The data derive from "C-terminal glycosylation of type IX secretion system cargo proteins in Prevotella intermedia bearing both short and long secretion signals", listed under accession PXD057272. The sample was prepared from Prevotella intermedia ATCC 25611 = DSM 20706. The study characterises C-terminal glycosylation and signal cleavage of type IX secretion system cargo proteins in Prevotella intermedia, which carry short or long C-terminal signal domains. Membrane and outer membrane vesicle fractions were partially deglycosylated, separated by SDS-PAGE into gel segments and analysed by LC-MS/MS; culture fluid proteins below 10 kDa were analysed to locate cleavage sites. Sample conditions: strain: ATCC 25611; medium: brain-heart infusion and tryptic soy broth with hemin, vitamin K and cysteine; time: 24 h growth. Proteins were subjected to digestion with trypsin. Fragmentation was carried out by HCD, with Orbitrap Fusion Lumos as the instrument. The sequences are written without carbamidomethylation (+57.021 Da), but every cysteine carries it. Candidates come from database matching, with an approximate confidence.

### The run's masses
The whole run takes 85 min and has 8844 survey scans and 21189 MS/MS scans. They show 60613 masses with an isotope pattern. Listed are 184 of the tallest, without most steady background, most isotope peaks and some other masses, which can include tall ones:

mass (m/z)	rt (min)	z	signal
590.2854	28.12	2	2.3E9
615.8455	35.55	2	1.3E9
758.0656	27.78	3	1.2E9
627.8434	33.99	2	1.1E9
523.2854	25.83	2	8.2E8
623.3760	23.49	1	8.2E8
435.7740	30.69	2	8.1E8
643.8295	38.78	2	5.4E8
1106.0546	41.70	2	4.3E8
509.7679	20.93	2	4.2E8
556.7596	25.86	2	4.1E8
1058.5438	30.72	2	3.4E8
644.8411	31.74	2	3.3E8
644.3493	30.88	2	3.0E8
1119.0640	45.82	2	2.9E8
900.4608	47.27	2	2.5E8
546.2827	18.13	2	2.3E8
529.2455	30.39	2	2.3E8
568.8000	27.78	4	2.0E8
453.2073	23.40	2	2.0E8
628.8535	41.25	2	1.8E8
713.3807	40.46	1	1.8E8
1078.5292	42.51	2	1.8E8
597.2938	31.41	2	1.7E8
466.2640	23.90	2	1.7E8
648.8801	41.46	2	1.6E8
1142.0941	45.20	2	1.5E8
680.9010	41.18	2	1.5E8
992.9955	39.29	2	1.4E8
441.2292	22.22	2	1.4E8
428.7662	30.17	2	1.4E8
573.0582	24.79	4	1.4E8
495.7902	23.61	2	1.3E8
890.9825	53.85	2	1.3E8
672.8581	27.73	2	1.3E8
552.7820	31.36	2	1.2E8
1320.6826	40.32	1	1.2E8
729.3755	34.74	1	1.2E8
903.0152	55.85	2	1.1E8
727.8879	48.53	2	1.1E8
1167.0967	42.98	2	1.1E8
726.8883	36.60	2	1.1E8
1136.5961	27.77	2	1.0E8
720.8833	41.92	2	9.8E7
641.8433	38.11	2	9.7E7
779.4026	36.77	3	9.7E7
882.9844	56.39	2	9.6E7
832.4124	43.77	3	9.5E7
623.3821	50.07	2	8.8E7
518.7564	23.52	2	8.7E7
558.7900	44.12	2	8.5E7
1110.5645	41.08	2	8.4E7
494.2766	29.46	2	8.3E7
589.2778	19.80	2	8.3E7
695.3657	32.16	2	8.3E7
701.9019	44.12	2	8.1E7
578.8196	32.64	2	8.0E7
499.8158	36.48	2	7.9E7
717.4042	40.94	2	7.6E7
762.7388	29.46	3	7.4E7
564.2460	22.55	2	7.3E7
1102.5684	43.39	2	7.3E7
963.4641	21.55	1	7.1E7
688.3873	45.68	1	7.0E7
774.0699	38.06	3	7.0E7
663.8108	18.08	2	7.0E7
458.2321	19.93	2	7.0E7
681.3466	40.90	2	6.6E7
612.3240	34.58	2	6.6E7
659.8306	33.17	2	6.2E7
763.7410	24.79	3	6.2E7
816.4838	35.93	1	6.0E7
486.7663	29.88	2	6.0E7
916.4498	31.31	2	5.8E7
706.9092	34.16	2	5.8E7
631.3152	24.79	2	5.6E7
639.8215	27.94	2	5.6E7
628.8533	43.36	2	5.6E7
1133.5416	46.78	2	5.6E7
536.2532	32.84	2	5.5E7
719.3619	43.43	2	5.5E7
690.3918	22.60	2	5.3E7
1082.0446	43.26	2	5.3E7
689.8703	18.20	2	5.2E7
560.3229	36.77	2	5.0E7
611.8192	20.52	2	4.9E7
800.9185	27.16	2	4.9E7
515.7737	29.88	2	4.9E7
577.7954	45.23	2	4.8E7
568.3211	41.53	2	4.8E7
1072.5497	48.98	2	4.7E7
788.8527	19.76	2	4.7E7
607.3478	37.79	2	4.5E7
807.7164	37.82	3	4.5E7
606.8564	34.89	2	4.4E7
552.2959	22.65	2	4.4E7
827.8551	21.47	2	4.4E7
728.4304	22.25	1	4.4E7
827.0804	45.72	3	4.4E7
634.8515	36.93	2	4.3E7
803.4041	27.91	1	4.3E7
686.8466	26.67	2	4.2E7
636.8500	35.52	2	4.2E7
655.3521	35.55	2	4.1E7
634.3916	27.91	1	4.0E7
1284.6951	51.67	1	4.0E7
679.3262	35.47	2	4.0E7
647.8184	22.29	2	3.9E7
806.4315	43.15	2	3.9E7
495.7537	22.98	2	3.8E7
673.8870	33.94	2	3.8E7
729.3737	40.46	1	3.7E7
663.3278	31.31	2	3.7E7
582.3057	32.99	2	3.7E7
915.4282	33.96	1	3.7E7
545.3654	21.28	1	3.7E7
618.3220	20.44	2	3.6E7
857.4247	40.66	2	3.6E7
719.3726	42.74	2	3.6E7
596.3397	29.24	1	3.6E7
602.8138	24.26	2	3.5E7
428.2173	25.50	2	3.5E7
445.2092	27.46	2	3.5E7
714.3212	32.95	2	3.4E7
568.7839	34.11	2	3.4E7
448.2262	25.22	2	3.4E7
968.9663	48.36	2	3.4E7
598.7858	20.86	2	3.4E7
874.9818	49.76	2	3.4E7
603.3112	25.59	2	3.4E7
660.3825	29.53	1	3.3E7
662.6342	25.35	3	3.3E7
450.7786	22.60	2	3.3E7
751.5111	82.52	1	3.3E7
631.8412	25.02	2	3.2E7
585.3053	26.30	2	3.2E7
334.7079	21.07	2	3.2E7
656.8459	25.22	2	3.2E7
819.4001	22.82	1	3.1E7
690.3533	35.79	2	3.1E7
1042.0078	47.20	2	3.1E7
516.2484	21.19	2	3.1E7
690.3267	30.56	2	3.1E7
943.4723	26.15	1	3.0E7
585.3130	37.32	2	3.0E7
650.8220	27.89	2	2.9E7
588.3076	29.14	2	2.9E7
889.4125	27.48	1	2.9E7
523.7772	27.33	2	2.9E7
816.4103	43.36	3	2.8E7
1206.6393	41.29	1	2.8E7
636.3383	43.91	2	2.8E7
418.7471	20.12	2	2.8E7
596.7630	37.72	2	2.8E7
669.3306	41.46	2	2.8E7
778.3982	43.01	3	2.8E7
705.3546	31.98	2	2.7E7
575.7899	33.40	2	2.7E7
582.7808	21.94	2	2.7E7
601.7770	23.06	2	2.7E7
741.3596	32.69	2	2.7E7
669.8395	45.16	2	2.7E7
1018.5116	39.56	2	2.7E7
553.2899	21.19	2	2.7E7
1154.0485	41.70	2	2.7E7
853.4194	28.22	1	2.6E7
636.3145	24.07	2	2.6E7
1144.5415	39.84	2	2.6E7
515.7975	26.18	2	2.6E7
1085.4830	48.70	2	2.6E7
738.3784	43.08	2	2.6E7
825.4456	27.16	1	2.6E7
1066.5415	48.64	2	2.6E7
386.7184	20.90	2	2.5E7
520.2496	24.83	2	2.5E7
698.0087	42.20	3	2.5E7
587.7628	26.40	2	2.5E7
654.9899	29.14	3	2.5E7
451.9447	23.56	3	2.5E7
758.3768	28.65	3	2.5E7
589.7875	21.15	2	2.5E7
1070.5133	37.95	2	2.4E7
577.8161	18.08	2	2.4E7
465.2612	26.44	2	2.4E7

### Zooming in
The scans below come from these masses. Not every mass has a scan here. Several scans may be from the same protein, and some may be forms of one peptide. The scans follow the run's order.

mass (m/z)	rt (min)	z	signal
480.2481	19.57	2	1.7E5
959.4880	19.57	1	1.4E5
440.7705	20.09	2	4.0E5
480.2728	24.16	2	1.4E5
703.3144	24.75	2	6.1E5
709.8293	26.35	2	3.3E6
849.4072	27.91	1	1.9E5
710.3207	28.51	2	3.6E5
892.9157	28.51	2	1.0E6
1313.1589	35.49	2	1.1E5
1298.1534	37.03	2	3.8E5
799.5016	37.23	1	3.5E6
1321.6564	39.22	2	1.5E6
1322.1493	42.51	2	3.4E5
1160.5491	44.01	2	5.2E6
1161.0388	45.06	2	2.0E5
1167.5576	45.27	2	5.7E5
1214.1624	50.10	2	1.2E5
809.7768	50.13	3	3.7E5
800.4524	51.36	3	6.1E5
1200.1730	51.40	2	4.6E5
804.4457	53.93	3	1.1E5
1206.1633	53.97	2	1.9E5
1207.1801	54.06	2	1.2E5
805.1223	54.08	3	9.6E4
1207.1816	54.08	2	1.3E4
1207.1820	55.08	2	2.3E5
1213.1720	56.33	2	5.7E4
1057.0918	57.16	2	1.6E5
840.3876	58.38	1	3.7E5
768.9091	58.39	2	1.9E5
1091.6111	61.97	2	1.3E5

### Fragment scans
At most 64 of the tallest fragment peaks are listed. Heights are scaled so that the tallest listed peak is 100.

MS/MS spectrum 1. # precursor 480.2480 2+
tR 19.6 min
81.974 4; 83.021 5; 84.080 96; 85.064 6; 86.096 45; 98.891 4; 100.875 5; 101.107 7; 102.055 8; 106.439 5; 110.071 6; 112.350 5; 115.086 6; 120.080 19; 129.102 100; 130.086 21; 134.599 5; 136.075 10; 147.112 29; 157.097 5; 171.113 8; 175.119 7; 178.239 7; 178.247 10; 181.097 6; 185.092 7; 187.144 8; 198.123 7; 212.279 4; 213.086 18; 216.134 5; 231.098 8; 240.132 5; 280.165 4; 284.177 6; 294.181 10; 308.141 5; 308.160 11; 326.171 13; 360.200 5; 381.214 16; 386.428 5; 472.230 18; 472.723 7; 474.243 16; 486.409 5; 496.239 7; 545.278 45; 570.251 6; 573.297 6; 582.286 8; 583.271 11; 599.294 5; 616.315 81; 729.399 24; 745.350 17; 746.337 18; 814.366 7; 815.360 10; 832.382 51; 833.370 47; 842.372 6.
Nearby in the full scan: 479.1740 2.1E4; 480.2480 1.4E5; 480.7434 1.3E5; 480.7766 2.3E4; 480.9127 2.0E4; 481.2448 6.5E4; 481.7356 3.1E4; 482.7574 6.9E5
Explained peaks: 175.119 is y1 +R, 360.200 is y3 +NA, 474.243 is y4 +N, 545.278 is y5 +A, 616.315 is y6 +A, 729.399 is y7 +I, 231.098 is b2 +ET, 599.294 is y6-NH3, 213.086 is b2-H2O, 326.171 is b3-H2O, 582.286 is b6-H2O, 583.271 is b6-NH3, 102.055 is a1, 86.096 is L/I immonium
Call: ETIAANNAR (0.99)
From: OmpA family protein (CTI18_04220, A0A0S3UKV8)

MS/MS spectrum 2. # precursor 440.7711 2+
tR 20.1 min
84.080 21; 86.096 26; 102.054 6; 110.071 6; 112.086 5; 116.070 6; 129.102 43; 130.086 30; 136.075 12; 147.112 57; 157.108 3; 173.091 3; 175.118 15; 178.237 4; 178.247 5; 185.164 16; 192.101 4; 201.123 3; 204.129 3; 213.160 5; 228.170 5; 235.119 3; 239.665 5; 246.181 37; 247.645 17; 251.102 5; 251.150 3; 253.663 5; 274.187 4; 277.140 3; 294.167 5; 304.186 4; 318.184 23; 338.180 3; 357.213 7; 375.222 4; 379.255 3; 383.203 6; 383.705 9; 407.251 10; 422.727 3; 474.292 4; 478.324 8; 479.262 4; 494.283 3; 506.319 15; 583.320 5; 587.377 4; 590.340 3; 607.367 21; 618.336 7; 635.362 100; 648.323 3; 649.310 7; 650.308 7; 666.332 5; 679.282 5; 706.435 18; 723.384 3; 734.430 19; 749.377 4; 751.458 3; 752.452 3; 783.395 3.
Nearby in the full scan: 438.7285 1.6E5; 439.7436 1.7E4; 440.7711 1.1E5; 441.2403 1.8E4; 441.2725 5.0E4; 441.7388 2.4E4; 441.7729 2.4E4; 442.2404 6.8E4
Explained peaks: 147.112 is y1 +K, 246.181 is y2 +V, 375.222 is y3 +E, 474.292 is y4 +V, 587.377 is y5 +L, 294.167 is b2 +RH, 407.251 is b3 +L, 506.319 is b4 +V, 253.663 is b4++, 635.362 is b5 +E, 318.184 is b5++, 734.430 is b6 +V, 129.102 is y1-H2O, 130.086 is y1-NH3, 228.170 is y2-H2O, 357.213 is y3-H2O, 277.140 is b2-NH3, 618.336 is b5-NH3, 379.255 is a3, 478.324 is a4, 607.367 is a5, 706.435 is a6, 185.164 is internal LV-CO, 213.160 is internal LV, 251.150 is internal HL, 479.262 is internal HLVE, 84.080 is K-NH3 immonium, 86.096 is L/I immonium, 102.054 is E immonium, 110.071 is H immonium, 112.086 is R-NH3 immonium
Call: RHLVEVK (0.98)
From: OmpA family protein (CTI18_04220, A0A0S3UKV8)

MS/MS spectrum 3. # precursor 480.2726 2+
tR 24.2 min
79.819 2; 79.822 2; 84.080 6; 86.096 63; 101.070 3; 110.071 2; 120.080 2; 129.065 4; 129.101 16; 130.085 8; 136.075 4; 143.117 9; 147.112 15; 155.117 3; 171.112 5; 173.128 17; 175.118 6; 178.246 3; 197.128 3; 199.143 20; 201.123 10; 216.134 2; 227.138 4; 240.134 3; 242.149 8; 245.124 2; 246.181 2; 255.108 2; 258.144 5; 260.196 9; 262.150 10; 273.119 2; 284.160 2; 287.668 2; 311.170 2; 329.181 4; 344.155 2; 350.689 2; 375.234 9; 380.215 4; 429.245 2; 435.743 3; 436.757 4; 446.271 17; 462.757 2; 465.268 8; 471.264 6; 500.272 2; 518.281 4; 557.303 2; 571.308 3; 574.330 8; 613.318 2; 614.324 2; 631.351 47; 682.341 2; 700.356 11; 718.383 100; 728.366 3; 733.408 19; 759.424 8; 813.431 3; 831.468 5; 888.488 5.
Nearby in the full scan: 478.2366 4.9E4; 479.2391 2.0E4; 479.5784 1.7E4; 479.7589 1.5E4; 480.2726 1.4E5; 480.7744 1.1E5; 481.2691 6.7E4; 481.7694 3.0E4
Explained peaks: no ion series assigned
Call: not identified

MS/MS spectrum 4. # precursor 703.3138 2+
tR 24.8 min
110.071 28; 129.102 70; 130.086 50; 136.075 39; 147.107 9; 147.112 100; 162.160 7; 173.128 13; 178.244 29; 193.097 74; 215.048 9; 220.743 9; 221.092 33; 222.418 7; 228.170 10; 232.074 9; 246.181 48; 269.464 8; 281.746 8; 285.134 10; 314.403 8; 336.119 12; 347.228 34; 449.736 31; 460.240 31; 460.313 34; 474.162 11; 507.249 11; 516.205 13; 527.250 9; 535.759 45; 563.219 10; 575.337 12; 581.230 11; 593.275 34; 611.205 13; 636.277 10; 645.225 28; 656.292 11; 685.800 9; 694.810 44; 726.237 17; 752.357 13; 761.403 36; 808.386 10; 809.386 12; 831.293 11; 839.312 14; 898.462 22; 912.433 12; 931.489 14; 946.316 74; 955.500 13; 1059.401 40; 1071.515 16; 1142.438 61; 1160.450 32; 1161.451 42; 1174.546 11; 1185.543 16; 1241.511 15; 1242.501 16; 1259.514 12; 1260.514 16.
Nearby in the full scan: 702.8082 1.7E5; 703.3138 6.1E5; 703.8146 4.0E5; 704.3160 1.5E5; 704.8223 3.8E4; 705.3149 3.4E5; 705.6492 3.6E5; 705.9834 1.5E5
Explained peaks: 147.112 is y1 +K, 246.181 is y2 +V, 347.228 is y3 +T, 460.313 is y4 +I, 575.337 is y5 +D, 761.403 is y7 +GE, 898.462 is y8 +H, 449.736 is y8++, 507.249 is y9++ +N(deam), 535.759 is y10++ +G, 1185.543 is y11 +D, 593.275 is y11++, 221.092 is b2 +GY, 336.119 is b3 +D, 645.225 is b6 +GN(deam)H, 831.293 is b8 +GE, 946.316 is b9 +D, 1059.401 is b10 +I, 1160.450 is b11 +T, 1259.514 is b12 +V, 129.102 is y1-H2O, 130.086 is y1-NH3, 228.170 is y2-H2O, 527.250 is y10-NH3++, 1142.438 is b11-H2O, 1241.511 is b12-H2O, 1242.501 is b12-NH3, 193.097 is a2, 110.071 is H immonium, 136.075 is Y immonium, 1161.451 is b11 iso1, 1260.514 is b12 iso1
Call: GYDGN(deam)HGEDITVK (0.98)
From: Peptidase (CTM62_12865, A0A2D3LAJ7)

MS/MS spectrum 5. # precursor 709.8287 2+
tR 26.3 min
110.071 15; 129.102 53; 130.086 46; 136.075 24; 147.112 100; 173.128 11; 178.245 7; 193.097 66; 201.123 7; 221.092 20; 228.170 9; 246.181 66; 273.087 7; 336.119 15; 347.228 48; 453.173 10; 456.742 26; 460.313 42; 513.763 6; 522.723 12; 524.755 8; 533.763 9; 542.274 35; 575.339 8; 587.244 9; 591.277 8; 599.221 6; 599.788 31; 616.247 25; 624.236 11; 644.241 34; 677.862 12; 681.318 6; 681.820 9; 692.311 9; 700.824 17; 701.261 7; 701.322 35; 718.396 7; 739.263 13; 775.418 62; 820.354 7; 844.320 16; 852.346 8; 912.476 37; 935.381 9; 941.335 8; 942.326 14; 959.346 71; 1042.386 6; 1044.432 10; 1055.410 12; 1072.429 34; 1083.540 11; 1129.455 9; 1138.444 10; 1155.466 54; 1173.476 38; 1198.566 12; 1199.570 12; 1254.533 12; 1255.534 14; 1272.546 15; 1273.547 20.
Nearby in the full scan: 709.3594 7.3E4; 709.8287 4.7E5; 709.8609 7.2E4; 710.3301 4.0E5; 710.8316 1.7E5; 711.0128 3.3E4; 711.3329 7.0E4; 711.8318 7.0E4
Explained peaks: 147.112 is y1 +K, 718.396 is y6, 775.418 is y7 +G, 912.476 is y8 +H, 456.742 is y8++, 513.763 is y9++ +N, 1083.540 is y10 +G, 542.274 is y10++, 1198.566 is y11 +D, 599.788 is y11++, 681.318 is y12++ +Y, 221.092 is b2 +GY, 336.119 is b3 +D, 644.241 is b6 +GNH, 701.261 is b7 +G, 1272.546 is b12, 129.102 is y1-H2O, 130.086 is y1-NH3, 533.763 is y10-NH3++, 591.277 is y11-NH3++, 1254.533 is b12-H2O, 193.097 is a2, 616.247 is a6, 700.824 is precursor-H2O++, 701.322 is precursor-NH3++, 110.071 is H immonium, 136.075 is Y immonium, 681.820 is y12++ iso1, 1199.570 is y11 iso1, 1255.534 is b12-H2O iso1, 1273.547 is b12 iso1
Call: GYDGNHGEDITIK (0.99)
From: a variant or close relative of Peptidase (CTM62_12865, A0A2D3LAJ7)

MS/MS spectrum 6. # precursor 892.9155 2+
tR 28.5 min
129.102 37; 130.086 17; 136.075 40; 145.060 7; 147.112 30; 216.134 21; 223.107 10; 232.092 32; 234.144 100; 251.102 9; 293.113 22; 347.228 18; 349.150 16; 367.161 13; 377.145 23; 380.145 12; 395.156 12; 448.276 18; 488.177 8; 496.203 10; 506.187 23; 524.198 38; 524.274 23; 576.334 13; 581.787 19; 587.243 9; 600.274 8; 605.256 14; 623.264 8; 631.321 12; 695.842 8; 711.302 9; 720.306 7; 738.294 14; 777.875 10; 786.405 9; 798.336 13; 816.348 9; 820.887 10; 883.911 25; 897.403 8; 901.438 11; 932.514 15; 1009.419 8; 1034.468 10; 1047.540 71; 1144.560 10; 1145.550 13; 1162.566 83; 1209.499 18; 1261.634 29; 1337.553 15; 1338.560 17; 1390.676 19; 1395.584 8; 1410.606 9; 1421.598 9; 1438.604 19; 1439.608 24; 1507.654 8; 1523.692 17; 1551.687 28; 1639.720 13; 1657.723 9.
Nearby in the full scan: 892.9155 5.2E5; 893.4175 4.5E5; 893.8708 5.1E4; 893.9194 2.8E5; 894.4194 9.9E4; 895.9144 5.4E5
Explained peaks: 147.112 is y1 +K, 234.144 is y2 +S, 347.228 is y3 +L, 448.276 is y4 +T, 576.334 is y5 +Q, 932.514 is y8 +RAE, 1047.540 is y9 +D, 524.274 is y9++, 1162.566 is y10 +N(deam), 581.787 is y10++, 1261.634 is y11 +V, 631.321 is y11++, 1390.676 is y12 +E, 695.842 is y12++, 820.887 is y14++ +SY, 145.060 is b2 +SG, 232.092 is b3 +S, 395.156 is b4 +Y, 524.198 is b5 +E, 623.264 is b6 +V, 738.294 is b7 +N(deam), 1009.419 is b9 +DR, 1209.499 is b11 +AE, 605.256 is b11++, 1337.553 is b12 +Q, 1438.604 is b13 +T, 1551.687 is b14 +L, 129.102 is y1-H2O, 130.086 is y1-NH3, 216.134 is y2-H2O, 1144.560 is y10-H2O, 1145.550 is y10-NH3, 377.145 is b4-H2O, 506.187 is b5-H2O, 367.161 is a4, 496.203 is a5, 1410.606 is a13, 1523.692 is a14, 883.911 is precursor-H2O++, 223.107 is internal SY-CO, 251.102 is internal SY, 293.113 is internal YE, 380.145 is internal SYE, 136.075 is Y immonium, 1338.560 is b12 iso1, 1439.608 is b13 iso1
Call: SGSYEVN(deam)DRAEQTLSK (0.99)
From: OmpA family protein (CTI18_04220, A0A0S3UKV8)

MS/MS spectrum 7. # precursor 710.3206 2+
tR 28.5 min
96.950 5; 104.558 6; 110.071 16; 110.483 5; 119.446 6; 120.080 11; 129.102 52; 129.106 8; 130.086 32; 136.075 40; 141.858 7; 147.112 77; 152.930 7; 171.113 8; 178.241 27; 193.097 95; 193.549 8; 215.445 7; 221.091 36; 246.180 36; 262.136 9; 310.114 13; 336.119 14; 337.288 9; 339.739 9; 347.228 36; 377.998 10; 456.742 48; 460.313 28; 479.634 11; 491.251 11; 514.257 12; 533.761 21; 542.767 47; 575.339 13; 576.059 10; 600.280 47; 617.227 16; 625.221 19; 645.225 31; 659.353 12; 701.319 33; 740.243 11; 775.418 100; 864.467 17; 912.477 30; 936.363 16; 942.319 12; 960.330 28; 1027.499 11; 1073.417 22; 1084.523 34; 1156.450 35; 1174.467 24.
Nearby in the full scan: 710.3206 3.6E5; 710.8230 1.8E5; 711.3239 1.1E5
Against scan 5, the neutral mass is about 0.98 Da heavier. Recurring here: that scan's b2, b3, y1, y7, y8 and y8++. Moved by the same mass, divided by the ion's charge: scan 5's b6 to 645.225, y9++ to 514.257, y10 to 1084.523, y10++ to 542.767, y11++ to 600.280.
Explained peaks: 147.112 is y1 +K, 775.418 is y7, 912.477 is y8 +H, 456.742 is y8++, 1027.499 is y9 +N(deam), 514.257 is y9++, 1084.523 is y10 +G, 542.767 is y10++, 600.280 is y11++ +D, 221.091 is b2 +GY, 336.119 is b3 +D, 645.225 is b6 +GN(deam)H, 129.102 is y1-H2O, 130.086 is y1-NH3, 533.761 is y10-H2O++, 193.097 is a2, 617.227 is a6, 701.319 is precursor-H2O++, 310.114 is internal GN(deam)H, 110.071 is H immonium, 136.075 is Y immonium
Call: GYDGN(deam)HGEDITIK (0.99)
From: a variant or close relative of Peptidase (CTM62_12865, A0A2D3LAJ7)

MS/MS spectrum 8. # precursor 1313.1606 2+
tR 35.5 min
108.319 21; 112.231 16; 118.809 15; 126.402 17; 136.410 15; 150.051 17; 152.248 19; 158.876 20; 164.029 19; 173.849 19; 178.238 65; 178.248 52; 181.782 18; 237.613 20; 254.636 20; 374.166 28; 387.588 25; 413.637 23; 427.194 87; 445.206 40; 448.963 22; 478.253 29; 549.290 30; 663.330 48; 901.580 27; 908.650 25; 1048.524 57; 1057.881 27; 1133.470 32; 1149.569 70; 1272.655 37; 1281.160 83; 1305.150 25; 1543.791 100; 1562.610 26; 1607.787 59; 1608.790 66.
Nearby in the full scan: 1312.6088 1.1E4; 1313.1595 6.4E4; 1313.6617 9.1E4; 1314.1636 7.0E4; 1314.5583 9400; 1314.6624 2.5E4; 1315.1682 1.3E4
Explained peaks: 478.253 is y4, 549.290 is y5 +A, 663.330 is y6 +N, 1048.524 is y11, 1149.569 is y12 +T, 1607.787 is y16, 374.166 is b4, 445.206 is b5 +A, 1543.791 is y16-CH4SO, 427.194 is b5-H2O, 1281.160 is precursor-CH4SO++, 1608.790 is y16 iso1
Call: GTNTAIGFQKPM(ox)TITGGGTLNAE(me)STK (0.35)
From: a variant or close relative of Peptidase (CTM62_12865, A0A2D3LAJ7), if the peptide is right

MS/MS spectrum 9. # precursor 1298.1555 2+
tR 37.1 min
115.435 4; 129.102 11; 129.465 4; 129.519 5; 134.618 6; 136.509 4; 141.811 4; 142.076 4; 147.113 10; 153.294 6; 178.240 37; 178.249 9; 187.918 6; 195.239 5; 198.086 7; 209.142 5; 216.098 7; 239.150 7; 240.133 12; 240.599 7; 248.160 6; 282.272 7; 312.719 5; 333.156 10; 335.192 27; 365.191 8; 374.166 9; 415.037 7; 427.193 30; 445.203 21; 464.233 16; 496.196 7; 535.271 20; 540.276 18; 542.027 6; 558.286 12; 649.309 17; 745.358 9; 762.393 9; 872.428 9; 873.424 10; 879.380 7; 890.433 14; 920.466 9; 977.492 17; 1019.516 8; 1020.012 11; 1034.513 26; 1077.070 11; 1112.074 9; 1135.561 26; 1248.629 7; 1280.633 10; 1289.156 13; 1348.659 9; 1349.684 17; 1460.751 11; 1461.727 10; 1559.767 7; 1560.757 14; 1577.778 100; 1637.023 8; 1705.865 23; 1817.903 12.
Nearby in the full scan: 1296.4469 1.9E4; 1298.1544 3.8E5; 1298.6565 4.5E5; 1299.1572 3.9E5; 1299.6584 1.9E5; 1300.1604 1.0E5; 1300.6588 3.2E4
Explained peaks: 147.113 is y1 +K, 248.160 is y2 +T, 335.192 is y3 +S, 464.233 is y4 +E, 535.271 is y5 +A, 649.309 is y6 +N, 920.466 is y9 +GTL, 977.492 is y10 +G, 1034.513 is y11 +G, 1135.561 is y12 +T, 1248.629 is y13 +I, 1349.684 is y14 +T, 1577.778 is y16 +PM, 1705.865 is y17 +K, 1019.516 is y20++ +GFQ, 374.166 is b4, 445.203 is b5 +A, 558.286 is b6 +I, 890.433 is b9 +GFQ, 1460.751 is b14, 129.102 is y1-H2O, 1559.767 is y16-H2O, 1560.757 is y16-NH3, 427.193 is b5-H2O, 540.276 is b6-H2O, 872.428 is b9-H2O, 1289.156 is precursor-H2O++, 198.086 is internal TN-H2O, 216.098 is internal TN, 333.156 is internal GFQ, 873.424 is b9-H2O iso1, 1020.012 is y20++ iso1
Call: GTNTAIGFQKPMTITGGGTLNAESTK (0.99)
From: a variant or close relative of Peptidase (CTM62_12865, A0A2D3LAJ7)

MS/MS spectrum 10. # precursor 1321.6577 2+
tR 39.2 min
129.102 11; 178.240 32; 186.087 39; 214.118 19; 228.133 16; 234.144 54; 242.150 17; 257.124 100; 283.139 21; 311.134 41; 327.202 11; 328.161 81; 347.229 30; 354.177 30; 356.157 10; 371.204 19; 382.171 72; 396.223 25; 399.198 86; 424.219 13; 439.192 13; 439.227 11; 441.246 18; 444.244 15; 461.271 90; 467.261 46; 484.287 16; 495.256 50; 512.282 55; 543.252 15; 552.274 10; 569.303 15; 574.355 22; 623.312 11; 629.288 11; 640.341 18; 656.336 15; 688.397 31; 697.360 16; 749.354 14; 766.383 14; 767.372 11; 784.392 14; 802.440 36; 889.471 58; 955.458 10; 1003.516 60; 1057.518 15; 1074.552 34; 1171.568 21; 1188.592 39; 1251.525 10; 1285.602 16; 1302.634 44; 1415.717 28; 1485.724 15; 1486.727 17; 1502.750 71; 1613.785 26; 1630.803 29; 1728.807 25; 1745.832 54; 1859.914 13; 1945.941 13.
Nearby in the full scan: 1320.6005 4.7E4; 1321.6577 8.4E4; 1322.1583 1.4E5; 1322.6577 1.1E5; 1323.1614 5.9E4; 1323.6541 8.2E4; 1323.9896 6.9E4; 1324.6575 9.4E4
Explained peaks: 234.144 is y2 +SK, 347.229 is y3 +I, 461.271 is y4 +N, 574.355 is y5 +I, 688.397 is y6 +N, 802.440 is y7 +N, 889.471 is y8 +S, 1003.516 is y9 +N, 1074.552 is y10 +A, 1188.592 is y11 +N, 1302.634 is y12 +N, 1415.717 is y13 +L, 1502.750 is y14 +S, 1630.803 is y15 +Q, 1745.832 is y16 +D, 1945.941 is y18 +SL, 186.087 is b2 +AN, 257.124 is b3 +A, 328.161 is b4 +A, 399.198 is b5 +A, 512.282 is b6 +L, 640.341 is b7 +Q, 697.360 is b8 +G, 784.392 is b9 +S, 129.102 is y1-H2O, 444.244 is y4-NH3, 1057.518 is y10-NH3, 1171.568 is y11-NH3, 1285.602 is y12-NH3, 1485.724 is y14-NH3, 1613.785 is y15-NH3, 1728.807 is y16-NH3, 311.134 is b4-NH3, 382.171 is b5-NH3, 495.256 is b6-NH3, 623.312 is b7-NH3, 766.383 is b9-H2O, 767.372 is b9-NH3, 371.204 is a5, 484.287 is a6, 214.118 is internal AAA, 228.133 is internal LN, 242.150 is internal LQ, 327.202 is internal AAAL, 1486.727 is y14-NH3 iso1
Call: ANAAALQGSLDQSLNNANSNNINISK (0.99)
From: OmpA family protein (CTI18_04220, A0A0S3UKV8)

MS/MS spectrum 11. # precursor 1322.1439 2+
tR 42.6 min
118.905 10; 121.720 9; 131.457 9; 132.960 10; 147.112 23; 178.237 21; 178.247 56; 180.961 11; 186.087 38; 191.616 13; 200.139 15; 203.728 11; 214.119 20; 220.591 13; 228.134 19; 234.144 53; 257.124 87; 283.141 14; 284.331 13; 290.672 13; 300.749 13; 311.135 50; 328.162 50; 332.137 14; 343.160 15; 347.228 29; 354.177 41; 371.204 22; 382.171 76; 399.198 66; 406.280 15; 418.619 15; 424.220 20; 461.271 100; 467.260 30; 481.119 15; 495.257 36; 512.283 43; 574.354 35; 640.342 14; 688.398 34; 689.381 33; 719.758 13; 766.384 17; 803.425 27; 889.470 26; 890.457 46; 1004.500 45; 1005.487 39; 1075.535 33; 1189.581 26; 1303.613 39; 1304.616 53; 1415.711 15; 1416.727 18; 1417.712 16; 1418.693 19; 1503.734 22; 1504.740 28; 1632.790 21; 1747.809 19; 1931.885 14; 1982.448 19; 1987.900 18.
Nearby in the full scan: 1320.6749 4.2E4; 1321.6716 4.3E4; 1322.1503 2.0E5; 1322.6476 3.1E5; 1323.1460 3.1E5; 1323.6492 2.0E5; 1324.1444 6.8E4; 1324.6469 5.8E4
Relative to scan 10, the neutral mass is about 0.97 Da heavier. Shared peaks include that scan's b4, b5, b6, b7, y2, y3, y4 and y5. Moved by the same mass: that scan's y6 to 689.381, y7 to 803.425, y8 to 890.457, y9 to 1004.500, y10 to 1075.535.
Explained peaks: 147.112 is y1 +K, 234.144 is y2 +S, 347.228 is y3 +I, 461.271 is y4 +N, 574.354 is y5 +I, 689.381 is y6 +N(deam), 803.425 is y7 +N, 890.457 is y8 +S, 1004.500 is y9 +N, 1075.535 is y10 +A, 1189.581 is y11 +N, 1303.613 is y12 +N, 1503.734 is y14 +SL, 186.087 is b2 +AN, 257.124 is b3 +A, 328.162 is b4 +A, 399.198 is b5 +A, 512.283 is b6 +L, 640.342 is b7 +Q, 311.135 is b4-NH3, 382.171 is b5-NH3, 495.257 is b6-NH3, 766.384 is b9-H2O, 371.204 is a5, 200.139 is internal LN-CO, 214.119 is internal AAA, 228.134 is internal LN, 343.160 is internal NN(deam)I, 1304.616 is y12 iso1, 1504.740 is y14 iso1
Call: ANAAALQGSLDQSLNNANSNN(deam)INISK (0.65) or ANAAALQGSLDQSLNNANSN(deam)NINISK (0.30)
Positional isomers that this scan does not fully resolve.
From: OmpA family protein (CTI18_04220, A0A0S3UKV8)

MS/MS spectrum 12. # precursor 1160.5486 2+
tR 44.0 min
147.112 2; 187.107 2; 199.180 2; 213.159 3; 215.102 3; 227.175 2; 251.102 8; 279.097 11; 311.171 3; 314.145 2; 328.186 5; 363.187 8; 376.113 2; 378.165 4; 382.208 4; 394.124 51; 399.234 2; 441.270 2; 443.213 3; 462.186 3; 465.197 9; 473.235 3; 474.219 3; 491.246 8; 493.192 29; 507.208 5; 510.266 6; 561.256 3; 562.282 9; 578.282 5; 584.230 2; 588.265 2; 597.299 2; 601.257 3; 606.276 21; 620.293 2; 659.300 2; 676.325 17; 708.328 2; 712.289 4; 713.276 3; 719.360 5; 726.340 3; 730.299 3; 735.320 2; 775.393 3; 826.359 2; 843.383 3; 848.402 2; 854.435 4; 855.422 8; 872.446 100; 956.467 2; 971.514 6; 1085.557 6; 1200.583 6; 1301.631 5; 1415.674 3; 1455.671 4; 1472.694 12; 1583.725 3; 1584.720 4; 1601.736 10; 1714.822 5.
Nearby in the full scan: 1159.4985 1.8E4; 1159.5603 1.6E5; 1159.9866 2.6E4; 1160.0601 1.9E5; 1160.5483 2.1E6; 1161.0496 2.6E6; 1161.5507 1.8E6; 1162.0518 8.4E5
Explained peaks: 147.112 is y1 +K, 363.187 is y3 +SE, 491.246 is y4 +Q, 562.282 is y5 +A, 676.325 is y6 +N, 775.393 is y7 +V, 872.446 is y8 +P, 971.514 is y9 +V, 1085.557 is y10 +N, 1200.583 is y11 +D, 1301.631 is y12 +T, 1415.674 is y13 +N, 1472.694 is y14 +G, 1601.736 is y15 +E, 1714.822 is y16 +I, 279.097 is b2 +DY, 394.124 is b3 +D, 493.192 is b4 +V, 606.276 is b5 +L, 719.360 is b6 +I, 848.402 is b7 +E, 473.235 is y4-H2O, 474.219 is y4-NH3, 659.300 is y6-NH3, 854.435 is y8-H2O, 855.422 is y8-NH3, 1455.671 is y14-NH3, 1583.725 is y15-H2O, 1584.720 is y15-NH3, 376.113 is b3-H2O, 588.265 is b5-H2O, 251.102 is a2, 465.197 is a4, 578.282 is a5, 187.107 is internal DV-CO, 199.180 is internal LI-CO, 213.159 is internal VL, 215.102 is internal DV, 227.175 is internal LI, 311.171 is internal NVP, 314.145 is internal NAQ, 328.186 is internal DVL, 378.165 is internal YDV, 382.208 is internal PVNA, 441.270 is internal DVLI, 510.266 is internal PVNAQ, 597.299 is internal PVNAQS
Call: DYDVLIEGNTDNVPVNAQSEK (0.99)
From: OmpA family protein (CTI18_04220, A0A0S3UKV8)

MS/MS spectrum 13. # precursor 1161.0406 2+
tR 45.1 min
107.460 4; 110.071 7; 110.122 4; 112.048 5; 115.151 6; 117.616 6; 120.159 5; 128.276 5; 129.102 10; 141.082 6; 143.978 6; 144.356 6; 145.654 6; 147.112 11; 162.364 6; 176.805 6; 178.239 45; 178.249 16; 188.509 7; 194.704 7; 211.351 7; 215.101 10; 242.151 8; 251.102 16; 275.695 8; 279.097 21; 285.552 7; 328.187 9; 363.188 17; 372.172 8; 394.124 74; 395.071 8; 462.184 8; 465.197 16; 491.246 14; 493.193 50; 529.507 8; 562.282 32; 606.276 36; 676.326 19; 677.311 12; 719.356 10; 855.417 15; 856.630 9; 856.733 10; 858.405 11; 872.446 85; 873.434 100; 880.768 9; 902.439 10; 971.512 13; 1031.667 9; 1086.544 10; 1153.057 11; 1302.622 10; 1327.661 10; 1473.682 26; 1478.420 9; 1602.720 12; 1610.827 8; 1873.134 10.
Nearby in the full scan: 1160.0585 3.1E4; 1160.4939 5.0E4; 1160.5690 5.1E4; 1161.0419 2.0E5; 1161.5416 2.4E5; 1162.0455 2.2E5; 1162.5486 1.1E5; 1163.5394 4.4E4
Against scan 12, the neutral mass is about 0.98 Da heavier. Shared peaks include that scan's b6, y1, y3, y4, y5, y6, y8 and y9. Shifted by that mass: scan 12's y10 to 1086.544, y12 to 1302.622, y14 to 1473.682, y15 to 1602.720.
Explained peaks: 147.112 is y1 +K, 363.188 is y3 +SE, 491.246 is y4 +Q, 562.282 is y5 +A, 676.326 is y6 +N, 872.446 is y8 +PV, 971.512 is y9 +V, 1086.544 is y10 +N(deam), 1302.622 is y12 +TD, 1473.682 is y14 +GN, 1602.720 is y15 +E, 858.405 is y16++ +I, 279.097 is b2 +DY, 394.124 is b3 +D, 493.193 is b4 +V, 606.276 is b5 +L, 719.356 is b6 +I, 129.102 is y1-H2O, 855.417 is y8-NH3, 251.102 is a2, 465.197 is a4, 215.101 is internal DV, 328.187 is internal DVL
Call: DYDVLIEGNTDN(deam)VPVNAQSEK (0.98)
From: OmpA family protein (CTI18_04220, A0A0S3UKV8)

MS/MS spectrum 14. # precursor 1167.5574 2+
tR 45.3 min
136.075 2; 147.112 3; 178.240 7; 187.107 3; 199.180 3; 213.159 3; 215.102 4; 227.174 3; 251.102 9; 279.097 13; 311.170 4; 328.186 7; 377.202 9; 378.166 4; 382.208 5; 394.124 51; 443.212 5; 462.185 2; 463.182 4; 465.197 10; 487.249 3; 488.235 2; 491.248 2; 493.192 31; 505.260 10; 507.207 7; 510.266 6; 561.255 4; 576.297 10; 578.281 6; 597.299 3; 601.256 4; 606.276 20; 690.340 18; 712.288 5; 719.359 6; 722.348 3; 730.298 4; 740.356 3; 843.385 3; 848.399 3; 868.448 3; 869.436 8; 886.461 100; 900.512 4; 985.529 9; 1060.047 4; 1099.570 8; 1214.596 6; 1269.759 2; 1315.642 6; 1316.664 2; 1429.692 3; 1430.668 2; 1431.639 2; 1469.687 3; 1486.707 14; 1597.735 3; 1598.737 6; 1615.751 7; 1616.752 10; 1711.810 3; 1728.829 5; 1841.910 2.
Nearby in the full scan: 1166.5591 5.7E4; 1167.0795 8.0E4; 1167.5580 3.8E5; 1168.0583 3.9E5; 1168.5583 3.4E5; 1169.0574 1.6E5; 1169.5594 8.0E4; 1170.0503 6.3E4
Relative to scan 12, the neutral mass is about 14.02 Da heavier. The peaks in common include that scan's b2, b3, b4, b5, b6, b7 and y1. Moved by the same mass: that scan's y3 to 377.202, y4 to 505.260, y5 to 576.297, y6 to 690.340, y8 to 886.461.
Explained peaks: 147.112 is y1 +K, 377.202 is y3 +SE(me), 505.260 is y4 +Q, 576.297 is y5 +A, 690.340 is y6 +N, 886.461 is y8 +PV, 985.529 is y9 +V, 1099.570 is y10 +N, 1214.596 is y11 +D, 1315.642 is y12 +T, 1429.692 is y13 +N, 1486.707 is y14 +G, 1615.751 is y15 +E, 1728.829 is y16 +I, 1841.910 is y17 +L, 279.097 is b2 +DY, 394.124 is b3 +D, 493.192 is b4 +V, 606.276 is b5 +L, 719.359 is b6 +I, 848.399 is b7 +E, 487.249 is y4-H2O, 488.235 is y4-NH3, 868.448 is y8-H2O, 869.436 is y8-NH3, 1469.687 is y14-NH3, 1597.735 is y15-H2O, 1598.737 is y15-NH3, 1711.810 is y16-NH3, 251.102 is a2, 465.197 is a4, 578.281 is a5, 187.107 is internal DV-CO, 199.180 is internal LI-CO, 213.159 is internal VL, 215.102 is internal DV, 227.174 is internal LI, 311.170 is internal NVP, 328.186 is internal DVL, 378.166 is internal YDV, 382.208 is internal PVNA, 491.248 is internal YDVL, 510.266 is internal PVNAQ, 597.299 is internal PVNAQS, 136.075 is Y immonium, 1616.752 is y15 iso1
Call: DYDVLIEGNTDNVPVNAQSE(me)K (0.90)
From: OmpA family protein (CTI18_04220, A0A0S3UKV8)

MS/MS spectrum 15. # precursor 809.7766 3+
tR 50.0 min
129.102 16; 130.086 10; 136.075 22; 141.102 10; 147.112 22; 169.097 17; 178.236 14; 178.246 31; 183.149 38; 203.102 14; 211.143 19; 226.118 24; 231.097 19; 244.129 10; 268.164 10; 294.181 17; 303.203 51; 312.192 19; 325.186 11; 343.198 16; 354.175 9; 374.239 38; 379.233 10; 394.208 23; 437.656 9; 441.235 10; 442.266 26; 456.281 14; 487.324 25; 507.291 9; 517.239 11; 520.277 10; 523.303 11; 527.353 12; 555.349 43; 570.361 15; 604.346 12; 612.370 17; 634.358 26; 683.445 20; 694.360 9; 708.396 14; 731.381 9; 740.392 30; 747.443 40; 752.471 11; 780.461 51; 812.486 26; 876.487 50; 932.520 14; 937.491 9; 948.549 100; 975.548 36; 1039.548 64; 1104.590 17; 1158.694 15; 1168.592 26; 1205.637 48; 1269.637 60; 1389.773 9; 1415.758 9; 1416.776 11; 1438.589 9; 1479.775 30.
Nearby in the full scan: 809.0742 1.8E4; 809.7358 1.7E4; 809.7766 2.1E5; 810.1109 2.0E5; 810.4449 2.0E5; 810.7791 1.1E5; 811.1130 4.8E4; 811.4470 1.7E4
Explained peaks: 147.112 is y1 +K, 303.203 is y3 +GV, 374.239 is y4 +A, 487.324 is y5 +I, 634.358 is y6 +M(ox), 747.443 is y7 +L, 876.487 is y8 +E, 1039.548 is y9 +Y, 520.277 is y9++, 1168.592 is y10 +E, 1269.637 is y11 +T, 1479.775 is y13 +PI, 740.392 is y13++, 244.129 is b2 +DK, 343.198 is b3 +V, 442.266 is b4 +V, 555.349 is b5 +I, 612.370 is b6 +G, 780.461 is b8 +PA, 948.549 is b10 +PA, 523.303 is b11++ +P, 1158.694 is b12 +I, 129.102 is y1-H2O, 130.086 is y1-NH3, 570.361 is y6-CH4SO, 683.445 is y7-CH4SO, 812.486 is y8-CH4SO, 975.548 is y9-CH4SO, 1104.590 is y10-CH4SO, 1205.637 is y11-CH4SO, 708.396 is y13-CH4SO++, 731.381 is y13-H2O++, 226.118 is b2-H2O, 325.186 is b3-H2O, 527.353 is a5, 141.102 is internal PA-CO, 169.097 is internal PA, 183.149 is internal PI-CO, 203.102 is internal TE-CO, 211.143 is internal PI, 231.097 is internal TE, 268.164 is internal IGP, 294.181 is internal PIT-H2O, 312.192 is internal PIT, 379.233 is internal PAPI, 441.235 is internal PITE, 136.075 is Y immonium
Call: DKVVIGPAPAPITEYELM(ox)IAGVK (0.99)
From: Peptidase (CTM62_12865, A0A2D3LAJ7)

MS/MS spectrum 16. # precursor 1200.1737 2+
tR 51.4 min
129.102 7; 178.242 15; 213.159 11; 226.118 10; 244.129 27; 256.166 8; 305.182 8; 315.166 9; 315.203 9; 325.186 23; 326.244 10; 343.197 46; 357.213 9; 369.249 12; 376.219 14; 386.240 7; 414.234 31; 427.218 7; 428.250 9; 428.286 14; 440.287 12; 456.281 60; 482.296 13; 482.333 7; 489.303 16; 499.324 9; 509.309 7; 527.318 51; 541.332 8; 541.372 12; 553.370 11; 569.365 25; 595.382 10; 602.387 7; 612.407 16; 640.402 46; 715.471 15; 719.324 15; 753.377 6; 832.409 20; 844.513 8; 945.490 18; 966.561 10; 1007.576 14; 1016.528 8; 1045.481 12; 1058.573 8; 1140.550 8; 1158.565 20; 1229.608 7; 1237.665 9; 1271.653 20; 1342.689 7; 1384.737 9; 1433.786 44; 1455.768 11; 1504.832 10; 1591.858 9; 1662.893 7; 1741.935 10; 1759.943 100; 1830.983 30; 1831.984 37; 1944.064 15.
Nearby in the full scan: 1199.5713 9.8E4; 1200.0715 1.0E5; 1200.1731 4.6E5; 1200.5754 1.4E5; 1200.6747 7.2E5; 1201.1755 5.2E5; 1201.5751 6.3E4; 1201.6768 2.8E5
Explained peaks: 305.182 is y3 +GTK, 376.219 is y4 +A, 489.303 is y5 +I, 602.387 is y6 +I, 715.471 is y7 +L, 844.513 is y8 +E, 1007.576 is y9 +Y, 1237.665 is y11 +TE, 1433.786 is y13 +PV, 1504.832 is y14 +A, 1591.858 is y15 +S, 1662.893 is y16 +A, 1759.943 is y17 +P, 1830.983 is y18 +A, 1944.064 is y19 +I, 357.213 is b3 +EKV, 456.281 is b4 +V, 569.365 is b5 +I, 640.402 is b6 +A, 966.561 is b10, 129.102 is y1-H2O, 1741.935 is y17-H2O, 428.286 is a4, 541.372 is a5, 612.407 is a6, 213.159 is internal VI, 343.197 is internal IAGT, 427.218 is internal PVTE, 719.324 is internal PVTEYE, 1831.984 is y18 iso1
Call: EKVVIAPASAPVTEYELIIAGTK (0.95)
From: a variant or close relative of Peptidase (CTM62_12865, A0A2D3LAJ7)

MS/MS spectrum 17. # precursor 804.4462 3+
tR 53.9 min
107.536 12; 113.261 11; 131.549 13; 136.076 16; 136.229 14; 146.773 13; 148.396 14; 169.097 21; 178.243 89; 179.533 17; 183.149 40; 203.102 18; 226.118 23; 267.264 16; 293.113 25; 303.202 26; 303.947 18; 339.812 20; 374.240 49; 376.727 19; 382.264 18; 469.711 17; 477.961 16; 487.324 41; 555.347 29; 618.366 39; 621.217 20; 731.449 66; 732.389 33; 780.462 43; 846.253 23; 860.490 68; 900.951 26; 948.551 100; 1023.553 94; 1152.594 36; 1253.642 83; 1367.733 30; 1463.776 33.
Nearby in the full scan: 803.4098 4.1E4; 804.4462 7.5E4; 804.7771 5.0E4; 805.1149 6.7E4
Against scan 15, this peptide measures about 15.99 Da lighter. Shared peaks include that scan's b5, b8, b10, y3, y4 and y5. Moved by the same mass: that scan's y6 to 618.366, y7 to 731.449, y8 to 860.490, y9 to 1023.553, y10 to 1152.594.
Explained peaks: 303.202 is y3 +GVK, 374.240 is y4 +A, 487.324 is y5 +I, 618.366 is y6 +M, 731.449 is y7 +L, 860.490 is y8 +E, 1023.553 is y9 +Y, 1152.594 is y10 +E, 1253.642 is y11 +T, 1463.776 is y13 +PI, 732.389 is y13++, 555.347 is b5, 780.462 is b8 +GPA, 948.551 is b10 +PA, 226.118 is b2-H2O, 169.097 is internal PA, 293.113 is internal EY, 136.076 is Y immonium
Call: DKVVIGPAPAPITEYELMIAGVK (0.99)
From: Peptidase (CTM62_12865, A0A2D3LAJ7)

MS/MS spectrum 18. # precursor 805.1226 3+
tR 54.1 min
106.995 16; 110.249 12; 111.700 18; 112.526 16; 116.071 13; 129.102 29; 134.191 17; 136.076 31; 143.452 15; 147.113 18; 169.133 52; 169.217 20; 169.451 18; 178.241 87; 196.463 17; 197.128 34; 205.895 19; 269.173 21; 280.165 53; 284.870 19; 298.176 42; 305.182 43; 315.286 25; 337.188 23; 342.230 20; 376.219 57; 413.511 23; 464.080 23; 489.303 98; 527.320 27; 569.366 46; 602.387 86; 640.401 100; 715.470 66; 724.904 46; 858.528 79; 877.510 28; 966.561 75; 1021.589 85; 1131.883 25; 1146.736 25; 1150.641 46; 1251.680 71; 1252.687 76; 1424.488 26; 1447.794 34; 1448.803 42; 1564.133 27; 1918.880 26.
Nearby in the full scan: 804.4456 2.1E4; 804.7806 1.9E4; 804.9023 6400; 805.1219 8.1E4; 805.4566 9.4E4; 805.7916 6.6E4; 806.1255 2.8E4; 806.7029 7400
Against scan 16, this peptide measures about 14.01 Da heavier. Shared peaks include that scan's b5, b6, b10, y3, y4, y5, y6 and y7. Shifted by that mass: scan 16's y8 to 858.528, y9 to 1021.589, y11 to 1251.680, y13 to 1447.794.
Explained peaks: 147.113 is y1 +K, 305.182 is y3 +GT, 376.219 is y4 +A, 489.303 is y5 +I, 602.387 is y6 +I, 715.470 is y7 +L, 858.528 is y8 +E(me), 1021.589 is y9 +Y, 1150.641 is y10 +E, 1251.680 is y11 +T, 1447.794 is y13 +PV, 569.366 is b5, 640.401 is b6 +A, 966.561 is b10, 129.102 is y1-H2O, 116.071 is y2-NH3++, 877.510 is b9-H2O, 169.133 is internal PV-CO, 197.128 is internal PV, 280.165 is internal PVT-H2O, 298.176 is internal PVT, 136.076 is Y immonium, 1252.687 is y11 iso1, 1448.803 is y13 iso1
Call: EKVVIAPASAPVTEYE(me)LIIAGTK (0.90)
From: a variant or close relative of Peptidase (CTM62_12865, A0A2D3LAJ7)

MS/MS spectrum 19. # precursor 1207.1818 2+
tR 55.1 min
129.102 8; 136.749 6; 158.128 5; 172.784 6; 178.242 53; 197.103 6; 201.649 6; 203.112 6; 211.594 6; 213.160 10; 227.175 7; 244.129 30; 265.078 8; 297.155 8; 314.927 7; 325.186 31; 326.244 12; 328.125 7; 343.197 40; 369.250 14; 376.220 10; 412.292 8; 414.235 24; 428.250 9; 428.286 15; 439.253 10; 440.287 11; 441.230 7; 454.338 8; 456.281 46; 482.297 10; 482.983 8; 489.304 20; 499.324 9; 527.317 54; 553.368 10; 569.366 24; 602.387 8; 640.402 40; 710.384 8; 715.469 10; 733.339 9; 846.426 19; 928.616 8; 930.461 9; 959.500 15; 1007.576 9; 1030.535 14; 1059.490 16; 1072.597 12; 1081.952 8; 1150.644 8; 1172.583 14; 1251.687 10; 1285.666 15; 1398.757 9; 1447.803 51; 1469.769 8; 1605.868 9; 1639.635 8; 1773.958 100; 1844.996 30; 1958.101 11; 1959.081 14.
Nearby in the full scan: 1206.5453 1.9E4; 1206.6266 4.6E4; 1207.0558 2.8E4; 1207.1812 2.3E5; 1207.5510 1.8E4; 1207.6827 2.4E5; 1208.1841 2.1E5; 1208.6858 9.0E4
Explained peaks: no ion series assigned
Call: unidentified

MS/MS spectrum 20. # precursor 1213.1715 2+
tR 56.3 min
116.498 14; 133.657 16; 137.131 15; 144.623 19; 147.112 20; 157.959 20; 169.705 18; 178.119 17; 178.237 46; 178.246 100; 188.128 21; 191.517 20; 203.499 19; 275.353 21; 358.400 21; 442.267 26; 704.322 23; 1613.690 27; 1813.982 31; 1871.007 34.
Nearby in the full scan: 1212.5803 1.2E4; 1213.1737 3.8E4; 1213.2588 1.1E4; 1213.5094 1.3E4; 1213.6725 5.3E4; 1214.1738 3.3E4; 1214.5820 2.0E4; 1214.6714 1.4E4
Explained peaks: 147.112 is y1 +K, 1813.982 is y17, 1871.007 is y18 +G, 442.267 is b4
Call: DKVVIGPAPAPITEYELMIAGIK (0.60)
From: a variant or close relative of Peptidase (CTM62_12865, A0A2D3LAJ7), if the peptide is right

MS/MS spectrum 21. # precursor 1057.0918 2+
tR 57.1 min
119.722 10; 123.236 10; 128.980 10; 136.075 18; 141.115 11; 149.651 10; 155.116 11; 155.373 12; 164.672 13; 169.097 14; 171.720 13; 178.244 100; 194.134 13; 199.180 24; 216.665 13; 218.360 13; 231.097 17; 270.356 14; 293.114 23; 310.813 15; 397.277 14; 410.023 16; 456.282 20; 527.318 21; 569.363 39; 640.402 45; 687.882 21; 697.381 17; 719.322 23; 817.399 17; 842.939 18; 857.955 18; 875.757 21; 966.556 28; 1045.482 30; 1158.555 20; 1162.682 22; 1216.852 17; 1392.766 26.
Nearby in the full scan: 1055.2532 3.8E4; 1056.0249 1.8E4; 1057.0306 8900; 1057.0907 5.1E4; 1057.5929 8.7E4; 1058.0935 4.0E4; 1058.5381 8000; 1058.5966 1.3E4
Relative to scan 16, this peptide measures about 286.16 Da lighter. Shared peaks include scan 16's b4, b5, b6 and b10.
Explained peaks: 456.282 is b4, 569.363 is b5 +I, 640.402 is b6 +A, 966.556 is b10, 1162.682 is b12 +PV, 1392.766 is b14 +TE, 842.939 is b16++ +YE, 687.882 is b14-H2O++, 719.322 is internal PVTEYE, 136.075 is Y immonium
Call: EKVVIAPASAPVTEYELIIA (0.90)
From: a variant or close relative of Peptidase (CTM62_12865, A0A2D3LAJ7)

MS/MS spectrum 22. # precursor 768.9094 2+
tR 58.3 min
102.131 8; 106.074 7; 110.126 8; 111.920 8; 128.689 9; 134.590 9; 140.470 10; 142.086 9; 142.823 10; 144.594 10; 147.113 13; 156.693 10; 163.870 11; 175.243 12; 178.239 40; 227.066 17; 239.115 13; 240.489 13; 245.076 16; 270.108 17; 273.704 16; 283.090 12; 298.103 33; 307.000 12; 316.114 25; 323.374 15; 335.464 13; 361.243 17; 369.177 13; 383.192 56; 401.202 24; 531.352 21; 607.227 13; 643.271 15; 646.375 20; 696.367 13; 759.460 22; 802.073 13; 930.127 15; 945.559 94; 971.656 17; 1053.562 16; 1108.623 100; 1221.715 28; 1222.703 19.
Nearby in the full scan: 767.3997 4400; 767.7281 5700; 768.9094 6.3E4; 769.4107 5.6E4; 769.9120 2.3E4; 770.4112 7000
Explained peaks: 147.113 is y1 +K, 361.243 is y3 +TL, 531.352 is y5 +GL, 646.375 is y6 +D, 759.460 is y7 +I, 945.559 is y9 +SV, 1108.623 is y10 +Y, 1221.715 is y11 +I, 245.076 is b2 +ED, 316.114 is b3 +A, 227.066 is b2-H2O, 298.103 is b3-H2O
Call: EDAIYSVIDGLTLK (0.99)
From: Peptidase (CTM62_12865, A0A2D3LAJ7) (or a close relative)

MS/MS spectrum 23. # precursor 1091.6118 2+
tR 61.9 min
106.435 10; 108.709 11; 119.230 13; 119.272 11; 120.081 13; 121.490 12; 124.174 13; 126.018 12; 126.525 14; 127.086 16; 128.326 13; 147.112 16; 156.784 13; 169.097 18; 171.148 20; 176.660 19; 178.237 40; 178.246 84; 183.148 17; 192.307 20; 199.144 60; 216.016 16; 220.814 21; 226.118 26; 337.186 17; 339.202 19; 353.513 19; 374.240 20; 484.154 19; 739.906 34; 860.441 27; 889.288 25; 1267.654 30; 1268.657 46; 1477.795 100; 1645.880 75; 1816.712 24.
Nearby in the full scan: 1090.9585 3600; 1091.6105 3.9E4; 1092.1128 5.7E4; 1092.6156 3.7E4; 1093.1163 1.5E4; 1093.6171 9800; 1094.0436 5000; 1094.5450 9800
Explained peaks: 147.112 is y1 +K, 1267.654 is y11, 1477.795 is y13 +PI, 1645.880 is y15 +PA, 199.144 is b2 +VV, 171.148 is a2, 226.118 is internal GPA, 337.186 is internal PAPA, 339.202 is internal IGPA, 1268.657 is y11 iso1
Call: VVIGPAPAPITEYELMIAGIK (0.90)
From: a variant or close relative of Peptidase (CTM62_12865, A0A2D3LAJ7)

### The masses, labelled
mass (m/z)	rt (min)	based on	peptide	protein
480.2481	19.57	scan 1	ETIAANNAR	OmpA family protein (A0A0S3UKV8)
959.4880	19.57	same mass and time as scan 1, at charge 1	ETIAANNAR	OmpA family protein (A0A0S3UKV8)
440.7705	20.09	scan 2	RHLVEVK	OmpA family protein (A0A0S3UKV8)
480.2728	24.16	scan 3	unknown	-
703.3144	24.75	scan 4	GYDGN(deam)HGEDITVK	Peptidase (A0A2D3LAJ7)
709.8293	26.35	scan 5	GYDGNHGEDITIK	a variant or close relative of Peptidase (A0A2D3LAJ7)
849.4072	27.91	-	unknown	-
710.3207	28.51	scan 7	GYDGN(deam)HGEDITIK	a variant or close relative of Peptidase (A0A2D3LAJ7)
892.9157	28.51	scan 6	SGSYEVN(deam)DRAEQTLSK	OmpA family protein (A0A0S3UKV8)
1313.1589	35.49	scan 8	GTNTAIGFQKPM(ox)TITGGGTLNAE(me)STK (only a guess)	a variant or close relative of Peptidase (A0A2D3LAJ7), if the peptide is right
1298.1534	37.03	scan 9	GTNTAIGFQKPMTITGGGTLNAESTK	a variant or close relative of Peptidase (A0A2D3LAJ7)
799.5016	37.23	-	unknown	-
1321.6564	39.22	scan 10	ANAAALQGSLDQSLNNANSNNINISK	OmpA family protein (A0A0S3UKV8)
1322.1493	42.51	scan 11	ANAAALQGSLDQSLNNANSNN(deam)INISK (site uncertain)	OmpA family protein (A0A0S3UKV8)
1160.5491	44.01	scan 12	DYDVLIEGNTDNVPVNAQSEK	OmpA family protein (A0A0S3UKV8)
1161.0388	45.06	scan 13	DYDVLIEGNTDN(deam)VPVNAQSEK	OmpA family protein (A0A0S3UKV8)
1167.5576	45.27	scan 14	DYDVLIEGNTDNVPVNAQSE(me)K	OmpA family protein (A0A0S3UKV8)
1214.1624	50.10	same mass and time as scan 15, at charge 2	DKVVIGPAPAPITEYELM(ox)IAGVK	Peptidase (A0A2D3LAJ7)
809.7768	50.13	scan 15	DKVVIGPAPAPITEYELM(ox)IAGVK	Peptidase (A0A2D3LAJ7)
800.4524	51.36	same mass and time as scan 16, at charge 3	EKVVIAPASAPVTEYELIIAGTK	a variant or close relative of Peptidase (A0A2D3LAJ7)
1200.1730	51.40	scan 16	EKVVIAPASAPVTEYELIIAGTK	a variant or close relative of Peptidase (A0A2D3LAJ7)
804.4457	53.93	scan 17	DKVVIGPAPAPITEYELMIAGVK	Peptidase (A0A2D3LAJ7)
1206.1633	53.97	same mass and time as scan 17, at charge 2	DKVVIGPAPAPITEYELMIAGVK	Peptidase (A0A2D3LAJ7)
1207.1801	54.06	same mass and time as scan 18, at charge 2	EKVVIAPASAPVTEYE(me)LIIAGTK	a variant or close relative of Peptidase (A0A2D3LAJ7)
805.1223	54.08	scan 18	EKVVIAPASAPVTEYE(me)LIIAGTK	a variant or close relative of Peptidase (A0A2D3LAJ7)
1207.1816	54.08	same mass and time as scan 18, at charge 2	EKVVIAPASAPVTEYE(me)LIIAGTK	a variant or close relative of Peptidase (A0A2D3LAJ7)
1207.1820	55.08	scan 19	unknown	-
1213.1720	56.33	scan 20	DKVVIGPAPAPITEYELMIAGIK (uncertain)	a variant or close relative of Peptidase (A0A2D3LAJ7), if the peptide is right
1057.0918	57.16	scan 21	EKVVIAPASAPVTEYELIIA	a variant or close relative of Peptidase (A0A2D3LAJ7)
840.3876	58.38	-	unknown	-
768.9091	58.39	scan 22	EDAIYSVIDGLTLK	Peptidase (A0A2D3LAJ7) (or a close relative)
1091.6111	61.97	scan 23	VVIGPAPAPITEYELMIAGIK	a variant or close relative of Peptidase (A0A2D3LAJ7)

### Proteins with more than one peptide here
- Scans 1, 2, 6, 10, 11, 12, 13 and 14: 5 peptides of OmpA family protein (CTI18_04220, A0A0S3UKV8). These scans cover residues 45-53, 66-91, 104-110, 157-172 and 182-202 of its 285 residues.
- Scans 4, 5, 7, 9, 15, 16, 17, 18, 21, 22 and 23: 8 peptides of Peptidase (CTM62_12865, A0A2D3LAJ7) or of its close relatives. Scans 8 and 20 may belong here too.